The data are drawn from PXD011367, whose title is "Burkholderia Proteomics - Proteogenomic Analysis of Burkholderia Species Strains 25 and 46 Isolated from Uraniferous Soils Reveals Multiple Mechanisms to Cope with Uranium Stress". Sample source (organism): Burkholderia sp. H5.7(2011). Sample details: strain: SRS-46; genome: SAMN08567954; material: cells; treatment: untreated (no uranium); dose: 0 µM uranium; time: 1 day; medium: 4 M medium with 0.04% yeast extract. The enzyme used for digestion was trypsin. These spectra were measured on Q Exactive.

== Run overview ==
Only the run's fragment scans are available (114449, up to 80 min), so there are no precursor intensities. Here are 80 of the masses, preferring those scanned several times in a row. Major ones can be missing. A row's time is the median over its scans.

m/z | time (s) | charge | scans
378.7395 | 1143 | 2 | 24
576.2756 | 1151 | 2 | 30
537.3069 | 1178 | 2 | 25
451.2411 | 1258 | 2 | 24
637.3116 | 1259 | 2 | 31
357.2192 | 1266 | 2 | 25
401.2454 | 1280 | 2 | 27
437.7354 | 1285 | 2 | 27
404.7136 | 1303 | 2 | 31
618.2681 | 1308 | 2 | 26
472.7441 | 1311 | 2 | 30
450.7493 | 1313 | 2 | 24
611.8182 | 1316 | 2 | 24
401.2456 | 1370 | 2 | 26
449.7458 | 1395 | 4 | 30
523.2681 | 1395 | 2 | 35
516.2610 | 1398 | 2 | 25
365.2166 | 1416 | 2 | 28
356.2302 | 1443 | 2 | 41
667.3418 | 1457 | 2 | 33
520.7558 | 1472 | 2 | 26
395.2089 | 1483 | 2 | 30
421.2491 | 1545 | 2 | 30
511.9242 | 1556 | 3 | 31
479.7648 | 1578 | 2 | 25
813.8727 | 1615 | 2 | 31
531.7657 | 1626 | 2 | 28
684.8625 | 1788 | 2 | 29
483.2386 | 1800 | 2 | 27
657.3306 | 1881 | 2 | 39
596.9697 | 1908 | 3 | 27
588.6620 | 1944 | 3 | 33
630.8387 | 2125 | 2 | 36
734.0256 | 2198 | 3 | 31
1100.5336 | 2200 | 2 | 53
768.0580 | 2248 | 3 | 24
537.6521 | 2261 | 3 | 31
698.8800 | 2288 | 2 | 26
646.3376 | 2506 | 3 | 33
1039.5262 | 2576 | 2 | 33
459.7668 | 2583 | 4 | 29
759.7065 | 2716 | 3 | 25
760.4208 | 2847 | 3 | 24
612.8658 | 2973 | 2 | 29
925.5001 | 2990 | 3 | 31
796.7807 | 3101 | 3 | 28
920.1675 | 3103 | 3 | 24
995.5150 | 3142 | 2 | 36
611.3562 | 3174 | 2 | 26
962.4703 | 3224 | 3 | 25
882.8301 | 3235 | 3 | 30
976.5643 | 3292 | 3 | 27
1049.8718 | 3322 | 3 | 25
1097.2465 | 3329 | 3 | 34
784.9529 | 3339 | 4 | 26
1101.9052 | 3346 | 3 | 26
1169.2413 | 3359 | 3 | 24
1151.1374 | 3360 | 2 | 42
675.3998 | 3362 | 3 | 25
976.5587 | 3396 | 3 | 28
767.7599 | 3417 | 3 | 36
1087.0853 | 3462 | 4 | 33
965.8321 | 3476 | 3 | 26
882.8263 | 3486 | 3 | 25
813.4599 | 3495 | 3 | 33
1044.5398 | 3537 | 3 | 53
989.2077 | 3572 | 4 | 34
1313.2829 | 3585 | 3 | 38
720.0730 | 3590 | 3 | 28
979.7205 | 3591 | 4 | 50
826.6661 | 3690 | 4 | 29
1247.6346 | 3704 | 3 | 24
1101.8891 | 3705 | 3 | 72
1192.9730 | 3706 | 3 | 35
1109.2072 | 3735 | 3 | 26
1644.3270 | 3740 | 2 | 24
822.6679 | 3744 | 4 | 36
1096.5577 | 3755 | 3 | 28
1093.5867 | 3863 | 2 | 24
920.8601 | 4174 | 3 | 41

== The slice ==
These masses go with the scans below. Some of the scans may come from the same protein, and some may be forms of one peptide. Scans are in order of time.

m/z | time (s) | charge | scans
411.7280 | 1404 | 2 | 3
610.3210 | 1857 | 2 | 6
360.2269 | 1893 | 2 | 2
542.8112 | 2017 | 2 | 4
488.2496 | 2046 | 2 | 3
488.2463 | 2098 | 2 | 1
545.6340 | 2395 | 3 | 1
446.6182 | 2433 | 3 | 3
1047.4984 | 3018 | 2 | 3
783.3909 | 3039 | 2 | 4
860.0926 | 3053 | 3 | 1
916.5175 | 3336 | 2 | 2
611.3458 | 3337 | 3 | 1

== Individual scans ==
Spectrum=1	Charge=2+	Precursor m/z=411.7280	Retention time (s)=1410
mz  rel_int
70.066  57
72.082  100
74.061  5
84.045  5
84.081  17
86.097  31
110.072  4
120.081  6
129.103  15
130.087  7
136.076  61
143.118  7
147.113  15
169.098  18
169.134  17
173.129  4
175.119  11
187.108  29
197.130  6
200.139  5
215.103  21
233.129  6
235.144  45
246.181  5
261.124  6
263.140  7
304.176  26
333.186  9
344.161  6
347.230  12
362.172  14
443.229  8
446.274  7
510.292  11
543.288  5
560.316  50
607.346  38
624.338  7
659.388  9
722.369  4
Peak labels:
m/z 147.113: y1
m/z 246.181: y2
m/z 347.230: y3
m/z 510.292: y4
m/z 607.346: y5
m/z 304.176: y5 2+
m/z 722.369: y6
m/z 215.103: b2
m/z 129.103: y1-H2O
m/z 130.087: y1-NH3
m/z 187.108: a2
m/z 233.129: int(PY-CO)
m/z 261.124: int(PY)
m/z 344.161: int(PYT-H2O)
m/z 362.172: int(PYT)
m/z 70.066: P immonium
m/z 72.082: V immonium
m/z 74.061: T immonium
m/z 84.081: K-NH3 immonium
m/z 136.076: Y immonium
Candidates, best first: {"VDPYTVK picked at isotope +1": 0.90}
Probably co-isolated: YVNIASR [z=2] - y1 175.119, b2 263.140, y3 333.186, y4 446.274, y5 560.316, y6 659.388

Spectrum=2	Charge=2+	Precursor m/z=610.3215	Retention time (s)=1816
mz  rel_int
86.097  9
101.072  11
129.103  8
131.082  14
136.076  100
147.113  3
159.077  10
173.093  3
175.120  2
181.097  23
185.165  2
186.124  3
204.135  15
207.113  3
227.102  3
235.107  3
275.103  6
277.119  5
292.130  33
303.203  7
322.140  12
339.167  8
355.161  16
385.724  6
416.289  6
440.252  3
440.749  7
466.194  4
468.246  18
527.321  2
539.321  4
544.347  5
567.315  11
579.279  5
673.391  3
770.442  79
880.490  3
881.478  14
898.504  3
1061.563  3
Peak labels:
m/z 147.113: y1
m/z 204.135: y2
m/z 303.203: y3
m/z 416.289: y4
m/z 544.347: y5
m/z 673.391: y6
m/z 770.442: y7
m/z 385.724: y7 2+
m/z 898.504: y8
m/z 1061.563: y9
m/z 159.077: b2
m/z 322.140: b3
m/z 129.103: y1-H2O
m/z 186.124: y2-H2O
m/z 527.321: y5-NH3
m/z 880.490: y8-H2O
m/z 881.478: y8-NH3
m/z 440.749: y8-H2O 2+
m/z 131.082: a2
m/z 207.113: int(AY-CO)
m/z 227.102: int(PE)
m/z 235.107: int(AY)
m/z 292.130: int(YQ)
m/z 355.161: int(QPE)
m/z 468.246: int(PEQL)
m/z 567.315: int(PEQLV)
m/z 86.097: L/I immonium
m/z 101.072: Q immonium
m/z 136.076: Y immonium
Candidates, best first: {"SAYQPEQLVGK": 0.99}
Source protein: Methionine--tRNA ligase (metG, A0A1B4LG83, Burkholderia ubonensis)

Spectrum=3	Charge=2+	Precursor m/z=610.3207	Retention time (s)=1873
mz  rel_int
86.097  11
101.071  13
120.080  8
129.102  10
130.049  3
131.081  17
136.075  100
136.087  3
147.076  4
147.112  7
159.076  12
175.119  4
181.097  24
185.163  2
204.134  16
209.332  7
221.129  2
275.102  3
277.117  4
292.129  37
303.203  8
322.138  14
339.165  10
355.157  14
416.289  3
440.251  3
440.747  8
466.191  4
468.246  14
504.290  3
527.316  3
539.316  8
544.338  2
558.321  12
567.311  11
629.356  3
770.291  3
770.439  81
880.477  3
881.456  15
Same precursor as scan 2. Recurring here: that scan's b2, b3, y1, y2, y3, y4, y5 and y7.
Peak labels:
m/z 147.112: y1
m/z 204.134: y2
m/z 303.203: y3
m/z 416.289: y4
m/z 544.338: y5
m/z 770.439: y7
m/z 159.076: b2
m/z 322.138: b3
m/z 129.102: y1-H2O
m/z 527.316: y5-NH3
m/z 880.477: y8-H2O
m/z 440.747: y8-H2O 2+
m/z 131.081: a2
m/z 292.129: int(YQ)
m/z 468.246: int(PEQL)
m/z 567.311: int(PEQLV)
m/z 86.097: L/I immonium
m/z 101.071: Q immonium
m/z 136.075: Y immonium
Candidates, best first: {"SAYQPEQLVGK": 0.99}
Source protein: Methionine--tRNA ligase (metG, A0A1B4LG83, Burkholderia ubonensis)

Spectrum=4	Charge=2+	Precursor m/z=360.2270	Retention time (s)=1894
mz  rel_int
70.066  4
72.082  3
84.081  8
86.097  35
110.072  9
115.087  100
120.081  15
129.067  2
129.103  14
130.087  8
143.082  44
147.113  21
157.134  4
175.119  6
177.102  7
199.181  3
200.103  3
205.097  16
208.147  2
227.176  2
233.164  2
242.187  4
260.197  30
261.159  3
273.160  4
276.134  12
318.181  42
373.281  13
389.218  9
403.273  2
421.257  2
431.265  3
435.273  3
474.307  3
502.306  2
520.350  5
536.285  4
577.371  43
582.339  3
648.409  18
Peak labels:
m/z 147.113: y1
m/z 260.197: y2
m/z 373.281: y3
m/z 520.350: y4
m/z 577.371: y5
m/z 648.409: y6
m/z 143.082: b2
m/z 200.103: b3
m/z 129.103: y1-H2O
m/z 130.087: y1-NH3
m/z 242.187: y2-H2O
m/z 115.087: a2
m/z 129.067: int(AG)
m/z 177.102: int(GF-CO)
m/z 199.181: int(LI-CO)
m/z 205.097: int(GF)
m/z 227.176: int(LI)
m/z 233.164: int(FL-CO)
m/z 261.159: int(FL)
m/z 276.134: int(AGF)
m/z 318.181: int(GFL)
m/z 389.218: int(AGFL)
m/z 431.265: int(GFLI)
m/z 84.081: K-NH3 immonium
m/z 86.097: L/I immonium
m/z 120.081: F immonium
Candidates, best first: {"AAGFLIK": 0.50, "AAGFLLK": 0.50}
These differ only by I and L, which have the same mass.
Source protein: Methionine--tRNA ligase (metG, A0A1B4LG83, Burkholderia ubonensis)

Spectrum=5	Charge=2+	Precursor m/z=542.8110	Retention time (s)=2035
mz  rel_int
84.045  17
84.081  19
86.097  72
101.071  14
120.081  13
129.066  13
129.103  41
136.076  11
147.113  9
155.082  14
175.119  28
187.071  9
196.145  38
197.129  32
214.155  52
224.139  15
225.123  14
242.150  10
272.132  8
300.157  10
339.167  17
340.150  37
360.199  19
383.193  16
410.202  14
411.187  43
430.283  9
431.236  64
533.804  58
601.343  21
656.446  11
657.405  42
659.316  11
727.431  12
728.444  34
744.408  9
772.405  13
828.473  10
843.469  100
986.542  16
Peak labels:
m/z 175.119: y1
m/z 360.199: y3
m/z 431.236: y4
m/z 657.405: y6
m/z 728.444: y7
m/z 843.469: y8
m/z 242.150: b2
m/z 224.139: b2-H2O
m/z 225.123: b2-NH3
m/z 339.167: b3-H2O
m/z 340.150: b3-NH3
m/z 410.202: b4-H2O
m/z 411.187: b4-NH3
m/z 101.071: a1
m/z 214.155: a2
m/z 533.804: p-H2O 2+
m/z 187.071: int(DA)
m/z 300.157: int(IDA)
m/z 84.045: Q-NH3 immonium
m/z 86.097: L/I immonium
Candidates, best first: {"QIDALLAANR": 0.99}
Source protein: Methionine--tRNA ligase (metG, A0A1B4LG83, Burkholderia ubonensis)

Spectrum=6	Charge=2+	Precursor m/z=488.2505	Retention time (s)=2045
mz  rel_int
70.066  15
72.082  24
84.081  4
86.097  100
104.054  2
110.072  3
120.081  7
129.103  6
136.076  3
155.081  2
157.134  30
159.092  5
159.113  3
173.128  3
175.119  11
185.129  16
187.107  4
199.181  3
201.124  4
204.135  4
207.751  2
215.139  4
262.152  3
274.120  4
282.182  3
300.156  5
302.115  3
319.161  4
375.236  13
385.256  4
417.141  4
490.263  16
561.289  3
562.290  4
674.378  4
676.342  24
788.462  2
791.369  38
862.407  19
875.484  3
Peak labels:
m/z 175.119: y1
m/z 262.152: y2
m/z 375.236: y3
m/z 490.263: y4
m/z 676.342: y5
m/z 791.369: y6
m/z 862.407: y7
m/z 185.129: b2
m/z 300.156: b3
m/z 157.134: a2
m/z 173.128: int(IS-CO)
m/z 201.124: int(IS)
m/z 274.120: int(DW-CO)
m/z 302.115: int(DW)
m/z 417.141: int(DWD)
m/z 86.097: L/I immonium
m/z 159.092: W immonium
Candidates, best first: {"LADWDISR": 0.99}
Source protein: Methionine--tRNA ligase (metG, A0A1B4LG83, Burkholderia ubonensis)

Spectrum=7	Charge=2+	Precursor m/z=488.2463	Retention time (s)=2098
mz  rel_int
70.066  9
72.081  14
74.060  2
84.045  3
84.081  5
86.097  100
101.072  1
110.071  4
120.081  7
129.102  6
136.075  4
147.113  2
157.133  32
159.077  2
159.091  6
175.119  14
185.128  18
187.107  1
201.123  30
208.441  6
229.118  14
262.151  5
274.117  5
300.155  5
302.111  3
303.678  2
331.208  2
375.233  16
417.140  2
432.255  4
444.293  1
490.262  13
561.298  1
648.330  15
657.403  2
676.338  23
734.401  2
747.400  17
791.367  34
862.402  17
Same precursor as scan 6. The peaks in common include that scan's b3, y1, y2, y3, y4, y5, y6 and y7.
Peak labels:
m/z 175.119: y1
m/z 262.151: y2
m/z 375.233: y3
m/z 490.262: y4
m/z 676.338: y5
m/z 791.367: y6
m/z 862.402: y7
m/z 185.128: b2
m/z 300.155: b3
m/z 157.133: a2
m/z 201.123: int(IS)
m/z 229.118: int(DI)
m/z 274.117: int(DW-CO)
m/z 302.111: int(DW)
m/z 417.140: int(DWD)
m/z 86.097: L/I immonium
m/z 159.091: W immonium
Candidates, best first: {"LADWDISR": 0.99}
Source protein: Methionine--tRNA ligase (metG, A0A1B4LG83, Burkholderia ubonensis)

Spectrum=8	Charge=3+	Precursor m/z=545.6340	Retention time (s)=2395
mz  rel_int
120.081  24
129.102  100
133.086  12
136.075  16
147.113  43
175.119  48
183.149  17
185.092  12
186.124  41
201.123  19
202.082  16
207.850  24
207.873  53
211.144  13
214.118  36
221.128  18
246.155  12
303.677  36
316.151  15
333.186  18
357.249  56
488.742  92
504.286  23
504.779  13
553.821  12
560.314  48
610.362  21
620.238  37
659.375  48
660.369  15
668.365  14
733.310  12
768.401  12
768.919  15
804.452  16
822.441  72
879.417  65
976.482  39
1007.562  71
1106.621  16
Peak labels:
m/z 175.119: y1
m/z 333.186: y3
m/z 560.314: y5
m/z 659.375: y6
m/z 822.441: y7
m/z 1007.562: y9
m/z 504.286: y9 2+
m/z 1106.621: y10
m/z 553.821: y10 2+
m/z 610.362: y11 2+
m/z 768.401: y14 2+
m/z 214.118: b2
m/z 804.452: y7-H2O
m/z 186.124: a2
m/z 316.151: int(SDL)
m/z 136.075: Y immonium
Candidates, best first: {"VNSDLVGKYVNIASR": 0.99}
Source protein: Methionine--tRNA ligase (metG, A0A1B4LG83, Burkholderia ubonensis)

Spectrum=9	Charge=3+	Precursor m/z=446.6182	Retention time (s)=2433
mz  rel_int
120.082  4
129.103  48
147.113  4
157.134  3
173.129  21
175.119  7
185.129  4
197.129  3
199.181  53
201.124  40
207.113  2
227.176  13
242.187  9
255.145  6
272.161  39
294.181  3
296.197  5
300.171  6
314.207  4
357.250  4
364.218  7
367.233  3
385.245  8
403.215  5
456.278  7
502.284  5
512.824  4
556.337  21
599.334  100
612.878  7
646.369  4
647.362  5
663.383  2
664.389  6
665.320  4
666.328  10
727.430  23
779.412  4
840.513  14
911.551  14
Peak labels:
m/z 175.119: y1
m/z 403.215: y3
m/z 502.284: y4
m/z 599.334: y5
m/z 300.171: y5 2+
m/z 727.430: y6
m/z 364.218: y6 2+
m/z 840.513: y7
m/z 911.551: y8
m/z 456.278: y8 2+
m/z 512.824: y9 2+
m/z 556.337: y10 2+
m/z 612.878: y11 2+
m/z 227.176: b2
m/z 314.207: b3
m/z 255.145: y2-NH3
m/z 296.197: b3-H2O
m/z 199.181: a2
m/z 157.134: int(LA-CO)
m/z 173.129: int(LS-CO)
m/z 185.129: int(LA)
m/z 197.129: int(PV)
m/z 201.124: int(LS)
m/z 242.187: int(LK)
m/z 272.161: int(SLA)
m/z 385.245: int(LSLA)
Candidates, best first: {"LLSLALKPVMPR": 0.99}
Source protein: Methionine--tRNA ligase (metG, A0A1B4LG83, Burkholderia ubonensis)

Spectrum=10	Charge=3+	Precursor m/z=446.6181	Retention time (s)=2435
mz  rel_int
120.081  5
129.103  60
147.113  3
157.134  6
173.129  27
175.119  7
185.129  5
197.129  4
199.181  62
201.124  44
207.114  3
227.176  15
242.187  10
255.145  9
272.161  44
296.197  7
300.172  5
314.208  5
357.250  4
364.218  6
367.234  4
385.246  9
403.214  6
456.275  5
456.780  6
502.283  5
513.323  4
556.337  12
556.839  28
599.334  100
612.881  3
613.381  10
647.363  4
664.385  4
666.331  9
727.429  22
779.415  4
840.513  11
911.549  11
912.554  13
Same precursor as scan 9 and at about the same time. The peaks in common include scan 9's y5 2+, y6, y6 2+, y7, y8, y8 2+, y10 2+ and y11 2+.
Peak labels:
m/z 175.119: y1
m/z 403.214: y3
m/z 502.283: y4
m/z 599.334: y5
m/z 300.172: y5 2+
m/z 727.429: y6
m/z 364.218: y6 2+
m/z 840.513: y7
m/z 911.549: y8
m/z 456.275: y8 2+
m/z 556.337: y10 2+
m/z 612.881: y11 2+
m/z 227.176: b2
m/z 314.208: b3
m/z 255.145: y2-NH3
m/z 296.197: b3-H2O
m/z 199.181: a2
m/z 157.134: int(LA-CO)
m/z 173.129: int(LS-CO)
m/z 185.129: int(LA)
m/z 197.129: int(PV)
m/z 201.124: int(LS)
m/z 242.187: int(LK)
m/z 272.161: int(SLA)
m/z 385.246: int(LSLA)
m/z 456.780: y8 2+ isotope
Candidates, best first: {"LLSLALKPVMPR": 0.99}
Source protein: Methionine--tRNA ligase (metG, A0A1B4LG83, Burkholderia ubonensis)

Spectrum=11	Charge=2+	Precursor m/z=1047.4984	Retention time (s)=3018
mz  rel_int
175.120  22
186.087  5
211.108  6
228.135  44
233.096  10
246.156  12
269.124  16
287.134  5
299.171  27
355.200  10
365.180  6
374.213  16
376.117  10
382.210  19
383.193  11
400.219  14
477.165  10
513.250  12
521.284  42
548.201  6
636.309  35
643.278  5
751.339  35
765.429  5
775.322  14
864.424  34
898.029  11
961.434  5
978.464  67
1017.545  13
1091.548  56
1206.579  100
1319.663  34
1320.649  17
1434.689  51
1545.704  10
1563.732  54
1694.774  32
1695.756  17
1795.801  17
Peak labels:
m/z 175.120: y1
m/z 246.156: y2
m/z 374.213: y3
m/z 521.284: y4
m/z 636.309: y5
m/z 751.339: y6
m/z 864.424: y7
m/z 978.464: y8
m/z 1091.548: y9
m/z 1206.579: y10
m/z 1319.663: y11
m/z 1434.689: y12
m/z 1563.732: y13
m/z 1694.774: y14
m/z 1795.801: y15
m/z 228.135: b2
m/z 299.171: b3
m/z 400.219: b4
m/z 775.322: b7
m/z 961.434: y8-NH3
m/z 1545.704: y13-H2O
m/z 211.108: b2-NH3
m/z 382.210: b4-H2O
m/z 383.193: b4-NH3
m/z 513.250: b5-H2O
m/z 643.278: b6-NH3
m/z 186.087: int(NA)
m/z 233.096: int(TM)
m/z 269.124: int(NAT-H2O)
m/z 287.134: int(NAT)
m/z 376.117: int(MED)
m/z 477.165: int(TMED)
Candidates, best first: {"LNATMEDIDLNLDDFQAR": 0.50, "LNATMEDLDLNLDDFQAR": 0.50}
These differ only by I and L, which have the same mass.
Source protein: Methionine--tRNA ligase (metG, A0A1B4LG83, Burkholderia ubonensis)

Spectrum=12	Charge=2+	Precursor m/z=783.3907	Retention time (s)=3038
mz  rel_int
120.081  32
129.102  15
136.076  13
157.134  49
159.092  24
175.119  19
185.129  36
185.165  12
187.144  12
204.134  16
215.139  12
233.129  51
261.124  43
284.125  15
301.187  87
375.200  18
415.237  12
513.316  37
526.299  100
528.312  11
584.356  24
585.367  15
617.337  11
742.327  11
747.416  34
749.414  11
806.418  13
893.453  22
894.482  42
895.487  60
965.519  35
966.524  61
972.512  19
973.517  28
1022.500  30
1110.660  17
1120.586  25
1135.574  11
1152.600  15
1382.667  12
Peak labels:
m/z 204.134: y2
m/z 301.187: y3
m/z 526.299: y6
m/z 972.512: y10
m/z 284.125: b3
m/z 129.102: y1-H2O
m/z 120.081: F immonium
m/z 136.076: Y immonium
Candidates, best first: {"DAPYFGFEIPGAPGK": 0.90}
Source protein: Methionine--tRNA ligase (metG, A0A1B4LG83, Burkholderia ubonensis)

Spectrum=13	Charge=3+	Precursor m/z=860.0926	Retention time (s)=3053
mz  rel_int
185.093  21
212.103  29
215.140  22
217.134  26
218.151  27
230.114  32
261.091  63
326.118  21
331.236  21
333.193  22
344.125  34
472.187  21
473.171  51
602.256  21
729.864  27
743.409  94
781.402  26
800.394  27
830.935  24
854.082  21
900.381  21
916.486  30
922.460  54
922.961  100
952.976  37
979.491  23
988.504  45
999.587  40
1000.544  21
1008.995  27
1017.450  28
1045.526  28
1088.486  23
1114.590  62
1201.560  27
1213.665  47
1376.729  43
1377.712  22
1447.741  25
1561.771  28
Peak labels:
m/z 218.151: y2
m/z 331.236: y3
m/z 743.409: y6
m/z 1114.590: y10
m/z 1213.665: y11
m/z 1376.729: y12
m/z 1447.741: y13
m/z 1561.771: y14
m/z 781.402: y14 2+
m/z 830.935: y15 2+
m/z 952.976: y17 2+
m/z 988.504: y18 2+
m/z 230.114: b2
m/z 1017.450: b9
m/z 979.491: y18-H2O 2+
m/z 212.103: b2-H2O
m/z 344.125: b3-NH3
m/z 472.187: b4-H2O
m/z 473.171: b4-NH3
m/z 900.381: b8-H2O
m/z 854.082: p-H2O 3+
m/z 261.091: int(ME)
Candidates, best first: {"QTMELADEVNAYVDGAKPWELAK": 0.99}
Source protein: Methionine--tRNA ligase (metG, A0A1B4LG83, Burkholderia ubonensis)

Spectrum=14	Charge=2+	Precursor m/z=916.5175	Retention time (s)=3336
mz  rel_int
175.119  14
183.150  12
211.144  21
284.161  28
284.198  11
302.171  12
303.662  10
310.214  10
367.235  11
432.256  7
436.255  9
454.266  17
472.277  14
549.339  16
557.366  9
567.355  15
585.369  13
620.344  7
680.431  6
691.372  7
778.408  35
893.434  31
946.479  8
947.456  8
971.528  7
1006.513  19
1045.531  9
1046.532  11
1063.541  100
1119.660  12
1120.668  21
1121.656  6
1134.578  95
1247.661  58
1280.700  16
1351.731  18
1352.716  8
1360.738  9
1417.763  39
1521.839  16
Peak labels:
m/z 175.119: y1
m/z 432.256: y4
m/z 620.344: y6
m/z 691.372: y7
m/z 778.408: y8
m/z 893.434: y9
m/z 1006.513: y10
m/z 1063.541: y11
m/z 1134.578: y12
m/z 1247.661: y13
m/z 1360.738: y14
m/z 1417.763: y15
m/z 302.171: b3
m/z 472.277: b5
m/z 585.369: b6
m/z 1045.531: y11-H2O
m/z 284.161: b3-H2O
m/z 454.266: b5-H2O
m/z 567.355: b6-H2O
m/z 680.431: b7-H2O
m/z 557.366: a6
m/z 284.198: int(LLG)
m/z 1046.532: y11-H2O isotope
Candidates, best first: {"STLLGLLAGLDSATSGTVR": 0.99}
Source protein: ABC transporter ATP-binding protein (E3D37_15440, A0AAX2RRH2, Burkholderia cepacia)

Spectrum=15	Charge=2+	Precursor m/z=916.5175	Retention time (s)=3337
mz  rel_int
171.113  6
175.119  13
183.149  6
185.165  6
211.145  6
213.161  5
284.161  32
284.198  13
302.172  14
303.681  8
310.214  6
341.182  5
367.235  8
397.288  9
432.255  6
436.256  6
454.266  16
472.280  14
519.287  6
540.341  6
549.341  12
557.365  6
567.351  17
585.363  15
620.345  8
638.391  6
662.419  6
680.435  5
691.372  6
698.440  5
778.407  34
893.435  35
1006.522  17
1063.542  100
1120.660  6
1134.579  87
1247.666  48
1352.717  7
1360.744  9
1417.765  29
Same precursor as scan 14 and at about the same time. Shared peaks include that scan's y8, y9, y10, y11, y12, y13, y14 and y15.
Peak labels:
m/z 175.119: y1
m/z 432.255: y4
m/z 519.287: y5
m/z 620.345: y6
m/z 691.372: y7
m/z 778.407: y8
m/z 893.435: y9
m/z 1006.522: y10
m/z 1063.542: y11
m/z 1134.579: y12
m/z 1247.666: y13
m/z 1360.744: y14
m/z 1417.765: y15
m/z 302.172: b3
m/z 472.280: b5
m/z 585.363: b6
m/z 698.440: b7
m/z 284.161: b3-H2O
m/z 454.266: b5-H2O
m/z 567.351: b6-H2O
m/z 680.435: b7-H2O
m/z 557.365: a6
m/z 171.113: int(LG)
m/z 284.198: int(LLG)
Candidates, best first: {"STLLGLLAGLDSATSGTVR": 0.99}
Source protein: ABC transporter ATP-binding protein (E3D37_15440, A0AAX2RRH2, Burkholderia cepacia)

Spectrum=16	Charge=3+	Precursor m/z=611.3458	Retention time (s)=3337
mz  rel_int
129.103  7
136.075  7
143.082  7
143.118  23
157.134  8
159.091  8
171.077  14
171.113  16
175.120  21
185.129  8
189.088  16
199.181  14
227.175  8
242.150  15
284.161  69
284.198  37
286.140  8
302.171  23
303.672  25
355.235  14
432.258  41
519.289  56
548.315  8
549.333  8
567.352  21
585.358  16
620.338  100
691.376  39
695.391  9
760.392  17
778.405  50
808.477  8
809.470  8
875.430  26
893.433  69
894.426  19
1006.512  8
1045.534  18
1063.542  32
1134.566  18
Same neutral mass as scan 14, in a different charge state and at about the same time. Recurring here: scan 14's y4, y6, y7, y8, y9, y10, y11 and y12.
Peak labels:
m/z 175.120: y1
m/z 432.258: y4
m/z 519.289: y5
m/z 620.338: y6
m/z 691.376: y7
m/z 778.405: y8
m/z 893.433: y9
m/z 1006.512: y10
m/z 1063.542: y11
m/z 1134.566: y12
m/z 189.088: b2
m/z 302.171: b3
m/z 585.358: b6
m/z 760.392: y8-H2O
m/z 875.430: y9-H2O
m/z 1045.534: y11-H2O
m/z 171.077: b2-H2O
m/z 284.161: b3-H2O
m/z 567.352: b6-H2O
m/z 143.118: int(LG-CO)
m/z 157.134: int(LA-CO)
m/z 171.113: int(LG)
m/z 185.129: int(LA)
m/z 199.181: int(LL-CO)
m/z 227.175: int(LL)
m/z 242.150: int(LAG)
m/z 284.198: int(LLG)
m/z 286.140: int(GLD)
m/z 355.235: int(GLLA)
Candidates, best first: {"STLLGLLAGLDSATSGTVR": 0.99}
Source protein: ABC transporter ATP-binding protein (E3D37_15440, A0AAX2RRH2, Burkholderia cepacia)

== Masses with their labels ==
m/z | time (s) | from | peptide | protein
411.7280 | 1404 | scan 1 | VDPYTVK picked at isotope +1 | -
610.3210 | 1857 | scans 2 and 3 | SAYQPEQLVGK | metG
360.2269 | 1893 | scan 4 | AAGFLIK (I or L uncertain) | metG
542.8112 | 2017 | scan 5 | QIDALLAANR | metG
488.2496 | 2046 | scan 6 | LADWDISR | metG
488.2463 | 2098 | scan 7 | LADWDISR | metG
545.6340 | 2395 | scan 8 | VNSDLVGKYVNIASR | metG
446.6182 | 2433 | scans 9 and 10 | LLSLALKPVMPR | metG
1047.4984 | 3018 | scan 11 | LNATMEDIDLNLDDFQAR (I or L uncertain) | metG
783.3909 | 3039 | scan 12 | DAPYFGFEIPGAPGK | metG
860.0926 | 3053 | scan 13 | QTMELADEVNAYVDGAKPWELAK | metG
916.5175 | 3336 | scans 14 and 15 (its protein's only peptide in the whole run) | STLLGLLAGLDSATSGTVR | ABC transporter ATP-binding protein (A0AAX2RRH2) (rests on one peptide)
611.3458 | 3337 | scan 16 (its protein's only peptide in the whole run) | STLLGLLAGLDSATSGTVR | ABC transporter ATP-binding protein (A0AAX2RRH2) (rests on one peptide)

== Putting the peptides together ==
- Scans 2, 3, 4, 5, 6, 7, 8, 9, 10, 11, 12 and 13: 9 peptides of Methionine--tRNA ligase (metG, A0A1B4LG83, Burkholderia ubonensis). These scans cover residues 244-266, 380-419, 460-482, 503-514, 557-566 and 659-669 of its 721 residues.